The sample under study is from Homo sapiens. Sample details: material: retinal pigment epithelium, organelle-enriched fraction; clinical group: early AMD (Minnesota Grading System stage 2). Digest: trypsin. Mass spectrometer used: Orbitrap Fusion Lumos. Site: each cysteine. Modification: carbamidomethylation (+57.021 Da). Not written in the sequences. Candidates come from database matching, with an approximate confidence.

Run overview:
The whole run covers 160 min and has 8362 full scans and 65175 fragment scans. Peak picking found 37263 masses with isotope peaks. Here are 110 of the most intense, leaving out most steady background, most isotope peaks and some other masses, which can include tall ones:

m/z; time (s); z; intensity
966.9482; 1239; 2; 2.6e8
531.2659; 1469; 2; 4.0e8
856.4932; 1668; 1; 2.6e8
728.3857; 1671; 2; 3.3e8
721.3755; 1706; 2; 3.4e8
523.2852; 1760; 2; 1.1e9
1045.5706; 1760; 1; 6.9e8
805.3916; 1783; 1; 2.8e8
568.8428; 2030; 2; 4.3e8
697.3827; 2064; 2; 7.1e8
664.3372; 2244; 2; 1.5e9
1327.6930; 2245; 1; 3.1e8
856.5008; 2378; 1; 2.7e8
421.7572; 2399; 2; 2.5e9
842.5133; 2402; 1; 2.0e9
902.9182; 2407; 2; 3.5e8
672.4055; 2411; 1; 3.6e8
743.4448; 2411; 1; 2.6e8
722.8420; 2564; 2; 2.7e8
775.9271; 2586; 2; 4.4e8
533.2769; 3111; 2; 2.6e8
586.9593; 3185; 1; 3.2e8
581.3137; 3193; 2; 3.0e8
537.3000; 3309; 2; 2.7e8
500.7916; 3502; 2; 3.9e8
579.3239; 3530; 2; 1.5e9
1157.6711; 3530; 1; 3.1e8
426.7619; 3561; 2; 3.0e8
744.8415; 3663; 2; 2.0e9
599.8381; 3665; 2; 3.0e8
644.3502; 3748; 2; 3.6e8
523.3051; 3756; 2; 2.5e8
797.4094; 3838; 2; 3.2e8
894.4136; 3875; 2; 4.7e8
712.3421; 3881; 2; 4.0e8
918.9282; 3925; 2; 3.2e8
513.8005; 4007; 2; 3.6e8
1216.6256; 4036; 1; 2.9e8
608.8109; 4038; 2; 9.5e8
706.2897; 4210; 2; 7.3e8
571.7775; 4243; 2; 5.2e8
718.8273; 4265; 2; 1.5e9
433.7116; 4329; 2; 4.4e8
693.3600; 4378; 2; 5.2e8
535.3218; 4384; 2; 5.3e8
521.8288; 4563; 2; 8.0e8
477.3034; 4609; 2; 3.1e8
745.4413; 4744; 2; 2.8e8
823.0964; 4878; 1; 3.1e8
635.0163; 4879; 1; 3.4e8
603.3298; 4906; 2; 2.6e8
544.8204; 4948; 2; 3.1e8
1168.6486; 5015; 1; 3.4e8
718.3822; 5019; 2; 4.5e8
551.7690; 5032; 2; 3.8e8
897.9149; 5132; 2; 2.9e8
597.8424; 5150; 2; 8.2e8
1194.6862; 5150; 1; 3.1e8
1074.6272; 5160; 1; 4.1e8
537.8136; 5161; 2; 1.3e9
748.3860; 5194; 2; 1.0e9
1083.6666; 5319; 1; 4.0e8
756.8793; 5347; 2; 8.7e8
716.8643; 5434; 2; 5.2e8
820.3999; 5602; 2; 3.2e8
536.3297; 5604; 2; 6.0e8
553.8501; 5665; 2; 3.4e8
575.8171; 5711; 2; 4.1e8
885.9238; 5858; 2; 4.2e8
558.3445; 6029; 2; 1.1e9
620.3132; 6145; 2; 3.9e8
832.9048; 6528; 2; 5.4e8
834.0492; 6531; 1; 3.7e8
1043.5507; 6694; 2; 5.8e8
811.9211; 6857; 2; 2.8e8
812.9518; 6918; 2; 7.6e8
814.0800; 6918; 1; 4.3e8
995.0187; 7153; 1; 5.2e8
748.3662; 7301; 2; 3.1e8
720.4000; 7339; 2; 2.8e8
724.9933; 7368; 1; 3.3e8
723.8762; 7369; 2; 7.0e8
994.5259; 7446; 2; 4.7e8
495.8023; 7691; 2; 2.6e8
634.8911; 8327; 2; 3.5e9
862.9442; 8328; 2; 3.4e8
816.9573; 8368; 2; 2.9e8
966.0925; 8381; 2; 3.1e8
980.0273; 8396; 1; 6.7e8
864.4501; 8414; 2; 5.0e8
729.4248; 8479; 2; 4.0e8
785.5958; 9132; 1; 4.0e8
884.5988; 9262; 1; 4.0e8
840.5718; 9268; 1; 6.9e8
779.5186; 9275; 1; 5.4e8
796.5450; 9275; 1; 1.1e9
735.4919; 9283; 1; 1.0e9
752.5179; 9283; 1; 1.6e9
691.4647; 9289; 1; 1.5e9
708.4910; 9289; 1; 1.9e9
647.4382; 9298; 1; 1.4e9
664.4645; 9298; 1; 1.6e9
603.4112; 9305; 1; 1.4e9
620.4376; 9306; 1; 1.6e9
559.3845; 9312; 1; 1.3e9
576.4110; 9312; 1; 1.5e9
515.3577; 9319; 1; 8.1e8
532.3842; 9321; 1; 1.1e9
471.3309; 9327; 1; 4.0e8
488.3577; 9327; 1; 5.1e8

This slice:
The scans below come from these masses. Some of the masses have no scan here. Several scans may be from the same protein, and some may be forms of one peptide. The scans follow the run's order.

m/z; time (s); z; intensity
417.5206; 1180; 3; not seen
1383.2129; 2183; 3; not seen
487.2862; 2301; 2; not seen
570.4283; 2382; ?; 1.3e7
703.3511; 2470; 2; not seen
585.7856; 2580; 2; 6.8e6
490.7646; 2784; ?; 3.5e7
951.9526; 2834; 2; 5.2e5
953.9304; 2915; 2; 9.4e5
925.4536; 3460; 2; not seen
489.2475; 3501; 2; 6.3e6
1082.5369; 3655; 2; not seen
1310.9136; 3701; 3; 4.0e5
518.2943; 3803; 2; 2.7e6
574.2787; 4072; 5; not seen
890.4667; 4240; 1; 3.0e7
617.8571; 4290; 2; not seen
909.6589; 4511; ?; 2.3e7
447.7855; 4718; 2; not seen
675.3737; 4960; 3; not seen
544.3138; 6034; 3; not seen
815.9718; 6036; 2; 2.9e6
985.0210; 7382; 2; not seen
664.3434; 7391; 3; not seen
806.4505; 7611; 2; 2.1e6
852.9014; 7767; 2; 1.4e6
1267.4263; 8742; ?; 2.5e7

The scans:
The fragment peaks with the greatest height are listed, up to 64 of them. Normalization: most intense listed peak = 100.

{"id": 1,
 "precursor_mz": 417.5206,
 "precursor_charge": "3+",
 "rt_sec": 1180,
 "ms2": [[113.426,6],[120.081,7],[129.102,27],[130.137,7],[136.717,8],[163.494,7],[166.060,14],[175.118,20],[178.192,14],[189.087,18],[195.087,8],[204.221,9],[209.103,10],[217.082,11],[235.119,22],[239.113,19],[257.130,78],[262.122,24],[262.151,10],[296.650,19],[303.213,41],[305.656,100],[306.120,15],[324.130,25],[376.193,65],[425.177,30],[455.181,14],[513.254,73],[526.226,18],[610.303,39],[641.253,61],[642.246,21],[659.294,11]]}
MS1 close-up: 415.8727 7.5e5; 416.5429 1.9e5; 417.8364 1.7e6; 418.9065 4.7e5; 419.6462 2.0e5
Interpreted peaks:
175.118	y1+
262.151	y2+
376.193	y3+
513.254	y4+
257.130	y4++
610.303	y5+
305.656	y5++
217.082	b2+
455.181	b4+
526.226	b5+
641.253	b6+
296.650	y5-H2O++
189.087	a2+
209.103	internal HA
235.119	internal PH
239.113	internal TH
324.130	internal HAD
425.177	internal THAD
Assignment: SETHADPHNSR
Posterior probability: 99%
Competing matches: none
From: Stearoyl-CoA desaturase (SCD, O00767)

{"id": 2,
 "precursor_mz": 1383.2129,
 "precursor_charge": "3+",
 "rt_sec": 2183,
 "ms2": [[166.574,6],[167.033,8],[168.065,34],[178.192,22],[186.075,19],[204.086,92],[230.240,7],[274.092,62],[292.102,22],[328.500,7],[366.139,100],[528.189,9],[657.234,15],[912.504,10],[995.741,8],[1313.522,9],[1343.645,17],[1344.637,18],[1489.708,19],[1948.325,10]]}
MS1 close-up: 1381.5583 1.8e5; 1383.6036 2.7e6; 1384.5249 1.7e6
Interpreted peaks: none
Assignment: no reliable match

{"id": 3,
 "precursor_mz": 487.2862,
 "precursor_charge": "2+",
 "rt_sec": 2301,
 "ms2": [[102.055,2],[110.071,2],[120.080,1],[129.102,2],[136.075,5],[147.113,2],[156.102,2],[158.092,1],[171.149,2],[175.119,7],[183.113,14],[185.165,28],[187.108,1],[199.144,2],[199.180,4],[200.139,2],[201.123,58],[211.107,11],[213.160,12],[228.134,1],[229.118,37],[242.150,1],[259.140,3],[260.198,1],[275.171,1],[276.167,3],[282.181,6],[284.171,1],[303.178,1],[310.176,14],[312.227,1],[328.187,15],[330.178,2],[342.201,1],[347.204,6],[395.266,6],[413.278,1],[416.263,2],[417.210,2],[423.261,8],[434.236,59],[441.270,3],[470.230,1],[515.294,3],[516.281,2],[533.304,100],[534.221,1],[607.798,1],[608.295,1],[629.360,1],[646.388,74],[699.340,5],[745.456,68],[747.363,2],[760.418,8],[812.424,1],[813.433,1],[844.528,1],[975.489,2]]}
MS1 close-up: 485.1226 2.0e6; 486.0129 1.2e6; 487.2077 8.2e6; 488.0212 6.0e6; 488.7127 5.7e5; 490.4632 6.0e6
Interpreted peaks:
175.119	y1+
276.167	y2+
347.204	y3+
434.236	y4+
533.304	y5+
646.388	y6+
745.456	y7+
844.528	y8+
229.118	b2+
328.187	b3+
441.270	b4+
158.092	y1-NH3+
259.140	y2-NH3+
330.178	y3-NH3+
417.210	y4-NH3+
515.294	y5-H2O+
516.281	y5-NH3+
629.360	y6-NH3+
211.107	b2-H2O+
310.176	b3-H2O+
423.261	b4-H2O+
102.055	a1+
201.123	a2+
413.278	a4+
171.149	internal VV-CO
185.165	internal VI-CO
187.108	internal VS
199.144	internal VV
213.160	internal VI
312.227	internal VVI
Assignment: EVVIVSATR
Posterior probability: 99%
Competing matches: none
From: Acetyl-CoA acetyltransferase, mitochondrial (ACAT1, P24752)
Likely co-fragmented peptide: ILQEYITQEGHK/3 at m/z 486.92, with y1+ 147.113, y2+ 284.171, y6+ 699.340, b6+ 760.418, y7+ 812.424, y8+ 975.489

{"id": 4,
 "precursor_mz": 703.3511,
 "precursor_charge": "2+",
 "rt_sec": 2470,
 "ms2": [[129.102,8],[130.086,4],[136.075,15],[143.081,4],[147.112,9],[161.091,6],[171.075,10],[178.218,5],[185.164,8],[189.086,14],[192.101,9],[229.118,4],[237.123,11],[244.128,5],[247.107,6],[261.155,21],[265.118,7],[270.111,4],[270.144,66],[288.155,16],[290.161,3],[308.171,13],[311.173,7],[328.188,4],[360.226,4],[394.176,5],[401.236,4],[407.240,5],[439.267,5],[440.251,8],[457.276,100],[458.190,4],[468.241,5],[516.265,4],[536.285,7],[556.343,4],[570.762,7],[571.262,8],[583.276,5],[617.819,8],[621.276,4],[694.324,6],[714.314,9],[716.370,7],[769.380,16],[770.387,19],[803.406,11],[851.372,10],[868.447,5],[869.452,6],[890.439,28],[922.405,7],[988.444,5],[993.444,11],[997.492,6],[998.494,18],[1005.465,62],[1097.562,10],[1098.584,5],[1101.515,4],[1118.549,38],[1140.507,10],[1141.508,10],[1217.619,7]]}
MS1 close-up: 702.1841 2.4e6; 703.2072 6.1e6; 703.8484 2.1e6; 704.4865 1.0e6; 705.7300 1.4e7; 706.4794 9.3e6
Interpreted peaks:
147.112	y1+
261.155	y2+
360.226	y3+
457.276	y4+
556.343	y5+
716.370	y6+
803.406	y7+
890.439	y8+
1005.465	y9+
1118.549	y10+
1217.619	y11+
189.086	b2+
288.155	b3+
401.236	b4+
516.265	b5+
129.102	y1-H2O+
130.086	y1-NH3+
244.128	y2-NH3+
439.267	y4-H2O+
440.251	y4-NH3+
988.444	y9-NH3+
1101.515	y10-NH3+
171.075	b2-H2O+
270.144	b3-H2O+
161.091	a2+
229.118	internal ID
311.173	internal PVN
328.188	internal VID
Assignment: STVIDSSCVPVNK
Posterior probability: 99%
Competing matches: none
From: Proton myo-inositol cotransporter (SLC2A13, Q96QE2)
Likely co-fragmented peptide: YTFAAHMDGTYK/2 at m/z 702.81, with b2+ 265.118, y4+ 468.241, y6+ 714.314, y7+ 851.372, y8+ 922.405, y9+ 993.444, y10+ 1140.507

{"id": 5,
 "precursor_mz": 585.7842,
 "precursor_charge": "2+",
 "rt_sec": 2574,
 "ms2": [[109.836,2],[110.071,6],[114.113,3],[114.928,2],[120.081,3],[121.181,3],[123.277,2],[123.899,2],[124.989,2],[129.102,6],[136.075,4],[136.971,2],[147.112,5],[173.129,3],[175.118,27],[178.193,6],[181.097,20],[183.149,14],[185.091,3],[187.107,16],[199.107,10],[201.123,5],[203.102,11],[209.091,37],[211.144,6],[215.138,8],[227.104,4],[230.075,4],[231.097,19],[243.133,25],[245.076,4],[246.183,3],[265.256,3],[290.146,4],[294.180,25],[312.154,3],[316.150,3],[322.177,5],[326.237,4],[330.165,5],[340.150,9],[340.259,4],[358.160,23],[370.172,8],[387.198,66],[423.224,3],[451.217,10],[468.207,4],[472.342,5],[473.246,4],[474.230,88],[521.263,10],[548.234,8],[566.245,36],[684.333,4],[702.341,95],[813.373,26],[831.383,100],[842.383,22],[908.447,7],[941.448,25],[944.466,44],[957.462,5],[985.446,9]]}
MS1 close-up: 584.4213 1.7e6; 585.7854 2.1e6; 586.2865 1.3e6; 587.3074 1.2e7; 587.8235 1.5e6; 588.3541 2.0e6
Interpreted peaks:
175.118	y1+
290.146	y2+
387.198	y3+
474.230	y4+
702.341	y6+
831.383	y7+
944.466	y8+
521.263	y9++
227.104	b2+
370.172	y3-NH3+
684.333	y6-H2O+
813.373	y7-H2O+
209.091	b2-H2O+
322.177	b3-H2O+
451.217	b4-H2O+
566.245	b5-H2O+
199.107	a2+
173.129	internal LS-CO
183.149	internal PI-CO
185.091	internal SP
201.123	internal LS
211.144	internal PI
215.138	internal IE-CO
243.133	internal IE
245.076	internal ED
316.150	internal DLS
340.150	internal IED-H2O
358.160	internal IED
Assignment: EPIEDLSPDR
Posterior probability: 99%
Competing matches: none
From: Endoplasmic reticulum transmembrane helix translocase (ATP13A1, Q9HD20)

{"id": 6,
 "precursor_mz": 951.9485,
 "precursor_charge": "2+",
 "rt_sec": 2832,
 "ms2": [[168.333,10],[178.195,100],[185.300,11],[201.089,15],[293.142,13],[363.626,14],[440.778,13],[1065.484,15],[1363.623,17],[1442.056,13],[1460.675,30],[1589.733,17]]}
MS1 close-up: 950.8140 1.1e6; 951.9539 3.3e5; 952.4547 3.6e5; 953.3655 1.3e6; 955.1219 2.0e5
Interpreted peaks:
1363.623	y13+
1460.675	y14+
1589.733	y15+
201.089	b2+
Assignment: EALEPSGEN[+0.9840]VIQNKESTG
Posterior probability: 25%
Competing matches: EALEPSGENVIQN[+0.9840]KESTG (25%)
Too few site-determining ions to place the modification firmly.
From: Erlin-1 (ERLIN1, O75477), if the peptide is right

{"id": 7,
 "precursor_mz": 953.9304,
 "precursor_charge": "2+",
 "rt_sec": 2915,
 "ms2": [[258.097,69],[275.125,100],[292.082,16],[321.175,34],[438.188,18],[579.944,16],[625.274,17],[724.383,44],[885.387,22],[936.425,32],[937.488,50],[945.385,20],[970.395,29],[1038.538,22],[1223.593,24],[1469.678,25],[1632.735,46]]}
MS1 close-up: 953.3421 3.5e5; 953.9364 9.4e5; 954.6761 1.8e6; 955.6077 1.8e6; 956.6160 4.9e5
Interpreted peaks:
321.175	y3+
937.488	y8+
1038.538	y9+
1223.593	y11+
1469.678	y13+
1632.735	y14+
885.387	y15++
275.125	b2+
438.188	b3+
970.395	b8+
Assignment: HHYMDGQTPCLFVSSK
Posterior probability: 90%
Competing matches: none
From: Mitochondrial Rho GTPase 2 (RHOT2, Q8IXI1)

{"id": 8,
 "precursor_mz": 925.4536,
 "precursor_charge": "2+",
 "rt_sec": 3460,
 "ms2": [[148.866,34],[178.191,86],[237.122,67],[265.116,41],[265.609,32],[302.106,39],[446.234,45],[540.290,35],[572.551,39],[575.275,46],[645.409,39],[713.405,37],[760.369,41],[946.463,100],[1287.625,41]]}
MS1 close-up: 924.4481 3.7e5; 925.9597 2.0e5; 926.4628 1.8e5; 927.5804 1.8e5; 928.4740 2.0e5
Interpreted peaks:
446.234	y4+
575.275	y5+
760.369	y7+
946.463	y9+
1287.625	y12+
265.116	b2+
237.122	a2+
Assignment: TYNALNNLSVNAENQGK
Posterior probability: 90%
Competing matches: none
From: Armadillo repeat-containing X-linked protein 1 (ARMCX1, Q9P291)

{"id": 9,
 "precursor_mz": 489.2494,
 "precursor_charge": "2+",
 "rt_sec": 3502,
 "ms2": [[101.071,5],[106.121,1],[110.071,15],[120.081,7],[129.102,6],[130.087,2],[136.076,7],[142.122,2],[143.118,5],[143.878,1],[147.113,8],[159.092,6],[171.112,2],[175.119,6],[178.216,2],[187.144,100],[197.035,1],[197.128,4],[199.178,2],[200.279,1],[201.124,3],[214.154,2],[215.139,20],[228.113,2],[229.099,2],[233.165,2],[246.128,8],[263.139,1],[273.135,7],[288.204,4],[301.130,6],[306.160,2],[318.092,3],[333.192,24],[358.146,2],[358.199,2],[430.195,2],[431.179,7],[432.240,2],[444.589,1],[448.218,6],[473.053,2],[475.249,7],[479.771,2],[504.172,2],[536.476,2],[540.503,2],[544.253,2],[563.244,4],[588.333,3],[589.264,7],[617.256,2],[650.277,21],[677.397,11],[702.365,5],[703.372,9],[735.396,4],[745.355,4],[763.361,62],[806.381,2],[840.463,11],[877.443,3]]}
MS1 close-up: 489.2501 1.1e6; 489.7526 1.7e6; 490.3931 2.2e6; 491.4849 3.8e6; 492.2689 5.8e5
Interpreted peaks:
147.113	y1+
333.192	y2+
448.218	y3+
563.244	y4+
650.277	y5+
763.361	y6+
215.139	b2+
129.102	y1-H2O+
130.087	y1-NH3+
745.355	y6-H2O+
197.128	b2-H2O+
187.144	a2+
201.124	internal LS
318.092	internal SDD
431.179	internal LSDD
504.172	internal SDDW
159.092	immonium W
Assignment: TILSDDWK
Posterior probability: 99%
Competing matches: none
From: Contactin-1 (CNTN1, Q12860)

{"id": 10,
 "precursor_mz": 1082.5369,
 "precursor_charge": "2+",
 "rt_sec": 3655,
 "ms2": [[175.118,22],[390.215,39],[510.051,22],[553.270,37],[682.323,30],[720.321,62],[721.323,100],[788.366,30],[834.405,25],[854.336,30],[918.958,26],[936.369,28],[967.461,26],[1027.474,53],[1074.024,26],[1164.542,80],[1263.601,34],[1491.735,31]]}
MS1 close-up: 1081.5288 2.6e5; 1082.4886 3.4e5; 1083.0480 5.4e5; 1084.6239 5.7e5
Interpreted peaks:
175.118	y1+
1027.474	y9+
1164.542	y10+
1263.601	y11+
1491.735	y13+
788.366	b8+
1074.024	parent-NH3++
Assignment: ISGASEKDIVHSGLAYTMER
Posterior probability: 90%
Competing matches: none
From: Glutamate dehydrogenase 1, mitochondrial (GLUD1, P00367)

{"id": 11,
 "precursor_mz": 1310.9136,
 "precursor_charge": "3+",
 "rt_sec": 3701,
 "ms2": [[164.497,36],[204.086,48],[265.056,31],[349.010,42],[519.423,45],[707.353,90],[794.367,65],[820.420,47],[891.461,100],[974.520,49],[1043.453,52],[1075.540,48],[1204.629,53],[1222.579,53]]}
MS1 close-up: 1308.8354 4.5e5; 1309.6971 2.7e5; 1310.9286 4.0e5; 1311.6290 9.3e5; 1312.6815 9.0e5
Interpreted peaks:
707.353	y6+
794.367	y7+
1222.579	y11+
1043.453	b8+
Assignment: LRNEDYHDYSSTDVSPEESPSEGLNNLSSPGSYQR picked at isotope +1
Posterior probability: 60%
Competing matches: none
From: Proton-coupled amino acid transporter 1 (SLC36A1, Q7Z2H8), if the peptide is right

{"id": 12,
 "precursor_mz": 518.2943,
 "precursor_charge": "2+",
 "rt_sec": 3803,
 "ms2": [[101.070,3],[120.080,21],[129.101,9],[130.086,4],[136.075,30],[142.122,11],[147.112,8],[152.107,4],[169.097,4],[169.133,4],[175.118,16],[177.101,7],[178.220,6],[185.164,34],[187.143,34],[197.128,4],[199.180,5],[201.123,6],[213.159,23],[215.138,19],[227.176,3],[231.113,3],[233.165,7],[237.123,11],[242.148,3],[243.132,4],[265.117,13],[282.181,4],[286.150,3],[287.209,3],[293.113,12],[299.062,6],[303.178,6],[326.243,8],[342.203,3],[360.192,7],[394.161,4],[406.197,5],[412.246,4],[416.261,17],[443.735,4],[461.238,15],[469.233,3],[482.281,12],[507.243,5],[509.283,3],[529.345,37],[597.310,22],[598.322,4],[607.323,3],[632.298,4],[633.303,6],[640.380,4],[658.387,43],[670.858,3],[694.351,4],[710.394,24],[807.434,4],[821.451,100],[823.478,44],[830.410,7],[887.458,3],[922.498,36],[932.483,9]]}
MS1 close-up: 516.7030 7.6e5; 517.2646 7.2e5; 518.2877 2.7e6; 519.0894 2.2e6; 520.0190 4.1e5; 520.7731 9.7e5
Interpreted peaks:
175.118	y1+
303.178	y2+
416.261	y3+
529.345	y4+
658.387	y5+
821.451	y6+
922.498	y7+
215.138	b2+
507.243	b4+
286.150	y2-NH3+
640.380	y5-H2O+
197.128	b2-H2O+
360.192	b3-H2O+
187.143	a2+
199.180	internal LL-CO
227.176	internal LL
237.123	internal TY-CO
242.148	internal LQ
243.132	internal EL
265.117	internal TY
293.113	internal YE
394.161	internal TYE
406.197	internal YEL
101.070	immonium Q
136.075	immonium Y
Assignment: LTYELLQR
Posterior probability: 99%
Competing matches: none
From: Electrogenic aspartate/glutamate antiporter SLC25A13, mitochondrial (SLC25A13, Q9UJS0)

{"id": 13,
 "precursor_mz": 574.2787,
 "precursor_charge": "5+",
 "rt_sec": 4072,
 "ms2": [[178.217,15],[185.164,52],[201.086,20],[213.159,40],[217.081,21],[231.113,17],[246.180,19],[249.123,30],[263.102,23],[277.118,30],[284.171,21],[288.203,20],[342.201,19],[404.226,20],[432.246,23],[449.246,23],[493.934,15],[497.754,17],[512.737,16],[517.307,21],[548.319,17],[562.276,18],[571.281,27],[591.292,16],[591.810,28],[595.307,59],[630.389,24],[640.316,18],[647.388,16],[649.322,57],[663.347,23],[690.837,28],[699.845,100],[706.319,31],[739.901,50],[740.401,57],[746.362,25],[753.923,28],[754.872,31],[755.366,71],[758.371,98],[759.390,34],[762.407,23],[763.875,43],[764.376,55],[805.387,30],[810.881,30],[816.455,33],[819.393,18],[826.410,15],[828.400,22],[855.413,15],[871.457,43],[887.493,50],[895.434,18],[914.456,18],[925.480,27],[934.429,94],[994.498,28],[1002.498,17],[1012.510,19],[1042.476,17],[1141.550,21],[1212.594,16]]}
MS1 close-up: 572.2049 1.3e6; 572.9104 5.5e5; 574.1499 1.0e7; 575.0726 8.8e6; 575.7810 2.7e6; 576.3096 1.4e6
Interpreted peaks:
284.171	y2+
591.810	y9++
649.322	y10++
699.845	y11++
763.875	y12++
828.400	y13++
548.319	b5+
647.388	b6+
762.407	b7+
925.480	b8+
1012.510	b9+
1141.550	b10+
571.281	b10++
1212.594	b11+
640.316	y10-H2O++
690.837	y11-H2O++
754.872	y12-H2O++
755.366	y12-NH3++
819.393	y13-H2O++
994.498	b9-H2O+
497.754	b9-H2O++
562.276	b10-H2O++
663.347	internal PTHIVD
764.376	y12++ isotope
Assignment: VPTHIVDYSEAEQTDEELREEIHK
Posterior probability: 99%
Competing matches: none
From: Mitochondrial Rho GTPase 2 (RHOT2, Q8IXI1)

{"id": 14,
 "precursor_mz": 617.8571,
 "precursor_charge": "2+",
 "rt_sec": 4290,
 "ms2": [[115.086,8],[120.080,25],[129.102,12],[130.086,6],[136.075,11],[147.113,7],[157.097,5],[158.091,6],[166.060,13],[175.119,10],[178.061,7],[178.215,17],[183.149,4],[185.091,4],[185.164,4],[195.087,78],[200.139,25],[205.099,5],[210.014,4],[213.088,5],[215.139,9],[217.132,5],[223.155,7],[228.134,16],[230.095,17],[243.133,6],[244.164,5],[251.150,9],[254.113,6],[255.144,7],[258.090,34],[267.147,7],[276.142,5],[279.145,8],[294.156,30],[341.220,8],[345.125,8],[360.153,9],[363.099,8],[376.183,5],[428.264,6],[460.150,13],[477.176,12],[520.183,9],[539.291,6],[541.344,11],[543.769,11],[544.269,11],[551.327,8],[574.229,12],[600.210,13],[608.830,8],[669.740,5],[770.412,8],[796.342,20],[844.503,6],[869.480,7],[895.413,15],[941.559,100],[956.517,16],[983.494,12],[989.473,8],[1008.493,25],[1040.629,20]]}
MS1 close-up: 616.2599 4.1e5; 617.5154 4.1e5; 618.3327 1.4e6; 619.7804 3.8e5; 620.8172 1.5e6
Interpreted peaks:
175.119	y1+
844.503	y7+
941.559	y8+
1040.629	y9+
195.087	b2+
294.156	b3+
158.091	y1-NH3+
276.142	b3-H2O+
Assignment: GHVPLALCVLR
Posterior probability: 75%
Competing matches: none
From: Acyl-CoA synthetase short-chain family member 3, mitochondrial (ACSS3, Q9H6R3), if the peptide is right

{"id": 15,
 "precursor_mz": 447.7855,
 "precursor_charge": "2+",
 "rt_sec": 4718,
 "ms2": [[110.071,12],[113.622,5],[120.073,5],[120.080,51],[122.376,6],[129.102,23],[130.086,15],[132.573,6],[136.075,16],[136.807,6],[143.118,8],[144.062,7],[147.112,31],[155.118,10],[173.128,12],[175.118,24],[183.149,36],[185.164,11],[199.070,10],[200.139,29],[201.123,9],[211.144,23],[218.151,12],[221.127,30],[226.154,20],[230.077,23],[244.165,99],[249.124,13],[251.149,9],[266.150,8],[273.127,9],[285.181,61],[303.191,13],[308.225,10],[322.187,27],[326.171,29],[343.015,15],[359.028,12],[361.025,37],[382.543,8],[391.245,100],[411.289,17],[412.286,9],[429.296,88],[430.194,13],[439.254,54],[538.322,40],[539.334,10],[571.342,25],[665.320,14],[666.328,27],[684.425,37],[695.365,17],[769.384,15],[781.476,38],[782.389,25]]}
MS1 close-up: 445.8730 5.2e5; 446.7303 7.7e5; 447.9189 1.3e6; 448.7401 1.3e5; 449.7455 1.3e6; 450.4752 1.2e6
Interpreted peaks:
147.112	y1+
244.165	y2+
571.342	y5+
684.425	y6+
781.476	y7+
391.245	y7++
211.144	b2+
439.254	b4+
129.102	y1-H2O+
130.086	y1-NH3+
226.154	y2-H2O+
183.149	a2+
326.171	internal PLD
538.322	internal PLDLV
Assignment: IPLDLVPK
Posterior probability: 99%
Competing matches: none
From: Complement C5 (C5, P01031)

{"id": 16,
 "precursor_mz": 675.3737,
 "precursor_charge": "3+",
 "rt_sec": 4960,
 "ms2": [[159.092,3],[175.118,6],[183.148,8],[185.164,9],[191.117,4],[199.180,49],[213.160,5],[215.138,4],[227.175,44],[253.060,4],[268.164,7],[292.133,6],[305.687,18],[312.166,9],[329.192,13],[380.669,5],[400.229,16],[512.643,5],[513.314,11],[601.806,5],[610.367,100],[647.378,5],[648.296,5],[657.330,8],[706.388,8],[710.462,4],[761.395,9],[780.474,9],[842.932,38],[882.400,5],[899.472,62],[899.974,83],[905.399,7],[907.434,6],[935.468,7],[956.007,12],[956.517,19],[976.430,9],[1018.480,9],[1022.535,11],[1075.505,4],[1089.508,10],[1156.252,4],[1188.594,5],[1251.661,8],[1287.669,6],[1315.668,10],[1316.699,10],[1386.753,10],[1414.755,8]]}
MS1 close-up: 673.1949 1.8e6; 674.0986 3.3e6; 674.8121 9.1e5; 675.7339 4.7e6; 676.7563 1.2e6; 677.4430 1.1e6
Interpreted peaks:
175.118	y1+
329.192	y3+
400.229	y4+
513.314	y5+
610.367	y6+
305.687	y6++
780.474	y8+
1251.661	y12+
761.395	y14++
842.932	y15++
899.472	y16++
956.007	y17++
227.175	b2+
1315.668	b11+
1414.755	b12+
312.166	y3-NH3+
1022.535	y10-H2O+
199.180	a2+
1386.753	a12+
268.164	internal AVP
899.974	y16++ isotope
956.517	y17++ isotope
Assignment: ILIYNRPNMEAVPLAPGR
Posterior probability: 99%
Competing matches: none
From: Acyl-CoA synthetase short-chain family member 3, mitochondrial (ACSS3, Q9H6R3)

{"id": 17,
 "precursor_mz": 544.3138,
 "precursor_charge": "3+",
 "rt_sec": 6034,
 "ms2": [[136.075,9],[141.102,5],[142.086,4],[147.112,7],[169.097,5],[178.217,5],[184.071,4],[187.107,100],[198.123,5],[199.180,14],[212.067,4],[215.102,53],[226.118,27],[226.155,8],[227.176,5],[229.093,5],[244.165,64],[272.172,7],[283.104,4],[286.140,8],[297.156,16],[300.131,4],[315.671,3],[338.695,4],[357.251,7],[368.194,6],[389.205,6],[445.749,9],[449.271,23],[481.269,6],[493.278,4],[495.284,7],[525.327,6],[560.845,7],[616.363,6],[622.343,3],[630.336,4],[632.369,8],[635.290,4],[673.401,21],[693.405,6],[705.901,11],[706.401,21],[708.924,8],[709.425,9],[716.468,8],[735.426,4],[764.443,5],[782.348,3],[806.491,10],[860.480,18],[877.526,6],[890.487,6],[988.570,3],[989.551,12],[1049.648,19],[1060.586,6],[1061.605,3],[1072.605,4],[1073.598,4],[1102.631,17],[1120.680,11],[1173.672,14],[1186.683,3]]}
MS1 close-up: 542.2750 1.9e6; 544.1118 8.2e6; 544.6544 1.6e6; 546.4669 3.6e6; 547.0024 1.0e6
Interpreted peaks:
147.112	y1+
244.165	y2+
357.251	y3+
716.468	y6+
1049.648	y9+
525.327	y9++
1120.680	y10+
560.845	y10++
673.401	y12++
449.271	y12+++
708.924	y13++
215.102	b2+
286.140	b3+
226.155	y2-H2O+
616.363	y11-NH3++
187.107	a2+
141.102	internal AP-CO
169.097	internal AP
198.123	internal PQ-CO
226.118	internal PQ
297.156	internal APQ
368.194	internal APQA
493.278	internal PQAPV
630.336	internal PQAPVH
693.405	internal PVHFLV
709.425	y13++ isotope
Assignment: DVAPQAPVHFLVIPK
Posterior probability: 99%
Competing matches: none
From: Adenosine 5'-monophosphoramidase HINT2 (HINT2, Q9BX68)

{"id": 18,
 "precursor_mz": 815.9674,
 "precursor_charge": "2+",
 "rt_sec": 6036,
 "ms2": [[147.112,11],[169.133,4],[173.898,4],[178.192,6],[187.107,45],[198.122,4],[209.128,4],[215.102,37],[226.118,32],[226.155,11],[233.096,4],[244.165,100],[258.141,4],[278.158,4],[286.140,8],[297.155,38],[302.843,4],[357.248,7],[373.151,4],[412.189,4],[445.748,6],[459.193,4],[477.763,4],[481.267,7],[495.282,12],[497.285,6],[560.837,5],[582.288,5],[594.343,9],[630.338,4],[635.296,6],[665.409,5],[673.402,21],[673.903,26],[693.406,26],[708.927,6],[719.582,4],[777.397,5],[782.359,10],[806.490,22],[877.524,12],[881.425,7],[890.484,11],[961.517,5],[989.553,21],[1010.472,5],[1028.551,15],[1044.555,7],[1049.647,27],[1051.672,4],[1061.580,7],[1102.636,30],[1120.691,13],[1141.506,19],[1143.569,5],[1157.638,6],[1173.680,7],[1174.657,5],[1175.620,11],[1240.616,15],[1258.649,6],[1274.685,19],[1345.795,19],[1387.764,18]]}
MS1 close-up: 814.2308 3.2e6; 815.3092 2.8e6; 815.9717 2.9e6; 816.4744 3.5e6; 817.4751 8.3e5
The same neutral mass as scan 17, in a different charge state and at about the same time. Recurring here: that scan's y1+, y2+, y3+, y9+, y10+, y10++, y12++ and y13++.
Interpreted peaks:
147.112	y1+
244.165	y2+
357.248	y3+
1049.647	y9+
1120.691	y10+
560.837	y10++
1345.795	y12+
673.402	y12++
708.927	y13++
215.102	b2+
286.140	b3+
582.288	b6+
1175.620	b11+
1274.685	b12+
1387.764	b13+
226.155	y2-H2O+
187.107	a2+
258.141	a3+
198.122	internal PQ-CO
226.118	internal PQ
297.155	internal APQ
497.285	internal VHFL
630.338	internal PQAPVH
693.406	internal PVHFLV
673.903	y12++ isotope
Assignment: DVAPQAPVHFLVIPK
Posterior probability: 99%
Competing matches: none
From: Adenosine 5'-monophosphoramidase HINT2 (HINT2, Q9BX68)

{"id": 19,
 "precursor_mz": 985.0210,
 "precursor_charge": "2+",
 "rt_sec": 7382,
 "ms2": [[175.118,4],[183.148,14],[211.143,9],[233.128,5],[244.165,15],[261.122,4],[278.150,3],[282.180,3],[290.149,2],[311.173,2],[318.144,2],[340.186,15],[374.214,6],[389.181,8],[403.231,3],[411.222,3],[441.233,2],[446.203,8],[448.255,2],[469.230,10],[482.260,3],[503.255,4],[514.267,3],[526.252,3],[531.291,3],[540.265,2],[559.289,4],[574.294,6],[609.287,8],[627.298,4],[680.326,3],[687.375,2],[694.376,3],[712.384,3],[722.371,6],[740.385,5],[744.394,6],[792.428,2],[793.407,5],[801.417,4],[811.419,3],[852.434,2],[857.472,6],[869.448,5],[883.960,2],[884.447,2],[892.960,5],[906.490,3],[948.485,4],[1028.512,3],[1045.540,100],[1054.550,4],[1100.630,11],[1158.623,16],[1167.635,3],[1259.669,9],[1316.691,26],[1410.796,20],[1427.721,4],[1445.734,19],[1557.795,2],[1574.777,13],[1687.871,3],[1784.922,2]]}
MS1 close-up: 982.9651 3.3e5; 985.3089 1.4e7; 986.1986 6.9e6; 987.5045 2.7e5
Interpreted peaks:
175.118	y1+
374.214	y3+
503.255	y4+
574.294	y5+
687.375	y6+
801.417	y7+
948.485	y8+
1045.540	y9+
1158.623	y10+
1259.669	y11+
1316.691	y12+
1445.734	y13+
1574.777	y14+
1687.871	y15+
1784.922	y16+
892.960	y16++
282.180	b3+
811.419	b8+
1028.512	y9-NH3+
514.267	y9-H2O++
1427.721	y13-H2O+
883.960	y16-H2O++
884.447	y16-NH3++
793.407	b8-H2O+
906.490	b9-H2O+
183.148	internal PL-CO
211.143	internal PL
340.186	internal PLE
411.222	internal APLE
469.230	internal PLEE
526.252	internal PLEEG
627.298	internal PLEEGT
Assignment: IAPLEEGTLPFNLAEAQR
Posterior probability: 99%
Competing matches: none
From: Electrogenic aspartate/glutamate antiporter SLC25A13, mitochondrial (SLC25A13, Q9UJS0)
Likely co-fragmented peptide: IGPYQPNVPVGIDYVIPK/2 at m/z 985.04, with y2+ 244.165, b5+ 559.289, b8+ 869.448, y10+ 1100.630, y13+ 1410.796

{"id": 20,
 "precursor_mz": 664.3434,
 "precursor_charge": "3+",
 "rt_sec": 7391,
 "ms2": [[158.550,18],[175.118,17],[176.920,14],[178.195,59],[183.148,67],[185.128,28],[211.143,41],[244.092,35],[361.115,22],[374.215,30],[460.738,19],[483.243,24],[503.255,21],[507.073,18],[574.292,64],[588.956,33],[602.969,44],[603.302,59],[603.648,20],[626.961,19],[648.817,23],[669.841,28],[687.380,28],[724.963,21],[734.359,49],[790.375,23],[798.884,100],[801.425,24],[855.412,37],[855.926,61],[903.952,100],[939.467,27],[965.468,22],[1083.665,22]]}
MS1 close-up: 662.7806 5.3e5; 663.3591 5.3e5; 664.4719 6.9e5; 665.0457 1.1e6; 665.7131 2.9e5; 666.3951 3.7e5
Compared with scan 19, this peptide measures about 21.98 Da heavier. Recurring here: scan 19's y1+, y3+, y4+, y5+, y6+ and y7+. Shifted by that mass, divided by the ion's charge: scan 19's y16++ to 903.952.
Interpreted peaks:
175.118	y1+
374.215	y3+
503.255	y4+
574.292	y5+
687.380	y6+
801.425	y7+
734.359	y13++
798.884	y14++
855.412	y15++
903.952	y16++
602.969	y16+++
939.467	y17++
185.128	b2+
790.375	y14-NH3++
183.148	internal PL-CO
211.143	internal PL
603.302	y16+++ isotope
Assignment: IAPLEEGTLPFNLAEAQR + a sodium ion in place of a proton (+21.982 Da) (site open)
Posterior probability: 90%
Competing matches: none
From: Electrogenic aspartate/glutamate antiporter SLC25A13, mitochondrial (SLC25A13, Q9UJS0)

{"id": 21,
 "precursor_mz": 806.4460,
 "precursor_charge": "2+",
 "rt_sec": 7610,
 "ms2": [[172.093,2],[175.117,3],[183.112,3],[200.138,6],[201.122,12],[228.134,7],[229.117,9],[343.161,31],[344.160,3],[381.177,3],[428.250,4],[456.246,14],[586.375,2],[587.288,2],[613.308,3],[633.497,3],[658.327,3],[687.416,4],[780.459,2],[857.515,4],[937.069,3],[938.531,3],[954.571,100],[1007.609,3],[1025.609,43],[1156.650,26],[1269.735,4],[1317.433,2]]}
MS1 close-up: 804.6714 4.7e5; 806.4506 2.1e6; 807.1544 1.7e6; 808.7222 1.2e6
Interpreted peaks:
175.117	y1+
586.375	y5+
687.416	y6+
857.515	y8+
954.571	y9+
1025.609	y10+
1156.650	y11+
1269.735	y12+
229.117	b2+
343.161	b3+
456.246	b4+
587.288	b5+
658.327	b6+
1007.609	y10-H2O+
201.122	a2+
428.250	a4+
200.138	internal LN-CO
228.134	internal LN
Assignment: DLNLMAPGLTIQAVR
Posterior probability: 99%
Competing matches: none
From: Erlin-1 (ERLIN1, O75477)

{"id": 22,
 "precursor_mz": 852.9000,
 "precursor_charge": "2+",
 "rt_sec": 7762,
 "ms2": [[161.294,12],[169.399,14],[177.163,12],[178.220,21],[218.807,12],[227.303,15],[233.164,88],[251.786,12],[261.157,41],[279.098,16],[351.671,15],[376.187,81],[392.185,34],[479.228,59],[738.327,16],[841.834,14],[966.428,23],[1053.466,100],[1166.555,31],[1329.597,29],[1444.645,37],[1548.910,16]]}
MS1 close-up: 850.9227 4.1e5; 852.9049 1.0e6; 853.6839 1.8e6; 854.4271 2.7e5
Interpreted peaks:
479.228	y4+
738.327	y6+
966.428	y8+
1053.466	y9+
1166.555	y10+
1329.597	y11+
261.157	b2+
376.187	b3+
1444.645	b12+
233.164	a2+
279.098	internal DY
Assignment: FLDYLSDLCVSMNK
Posterior probability: 99%
Competing matches: none
From: Inositol 1,4,5-trisphosphate-gated calcium channel ITPR1 (ITPR1, Q14643)

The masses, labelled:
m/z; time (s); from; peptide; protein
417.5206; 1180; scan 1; SETHADPHNSR; SCD
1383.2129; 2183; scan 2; no label; -
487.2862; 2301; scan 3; EVVIVSATR; ACAT1
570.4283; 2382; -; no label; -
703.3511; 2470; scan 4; STVIDSSCVPVNK; SLC2A13
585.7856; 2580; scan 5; EPIEDLSPDR; ATP13A1
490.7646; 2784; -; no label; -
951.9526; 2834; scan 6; EALEPSGEN[+0.9840]VIQNKESTG (only a guess); ERLIN1, if the peptide is right
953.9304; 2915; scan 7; HHYMDGQTPCLFVSSK; RHOT2
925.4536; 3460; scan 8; TYNALNNLSVNAENQGK; ARMCX1
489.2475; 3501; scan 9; TILSDDWK; CNTN1
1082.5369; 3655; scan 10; ISGASEKDIVHSGLAYTMER; GLUD1
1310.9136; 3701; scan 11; LRNEDYHDYSSTDVSPEESPSEGLNNLSSPGSYQR picked at isotope +1 (uncertain); SLC36A1, if the peptide is right
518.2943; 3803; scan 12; LTYELLQR; SLC25A13
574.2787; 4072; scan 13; VPTHIVDYSEAEQTDEELREEIHK; RHOT2
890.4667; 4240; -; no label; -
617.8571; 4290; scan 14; GHVPLALCVLR (uncertain); ACSS3, if the peptide is right
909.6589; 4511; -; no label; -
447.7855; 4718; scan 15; IPLDLVPK; C5
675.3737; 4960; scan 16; ILIYNRPNMEAVPLAPGR; ACSS3
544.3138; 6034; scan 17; DVAPQAPVHFLVIPK; HINT2
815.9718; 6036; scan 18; DVAPQAPVHFLVIPK; HINT2
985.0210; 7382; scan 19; IAPLEEGTLPFNLAEAQR; SLC25A13
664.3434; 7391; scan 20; IAPLEEGTLPFNLAEAQR and a sodium ion in place of a proton (+21.982 Da), position not fixed by the fragments; SLC25A13
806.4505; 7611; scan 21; DLNLMAPGLTIQAVR; ERLIN1
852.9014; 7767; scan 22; FLDYLSDLCVSMNK; ITPR1
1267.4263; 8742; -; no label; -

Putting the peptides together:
- Scans 7 and 13: 2 peptides of Mitochondrial Rho GTPase 2 (RHOT2, Q8IXI1). These scans cover residues 51-74 and 510-525 of its 618 residues.
- Scans 12, 19 and 20: 2 peptides of Electrogenic aspartate/glutamate antiporter SLC25A13, mitochondrial (SLC25A13, Q9UJS0). These scans cover residues 293-310 and 598-605 of its 675 residues.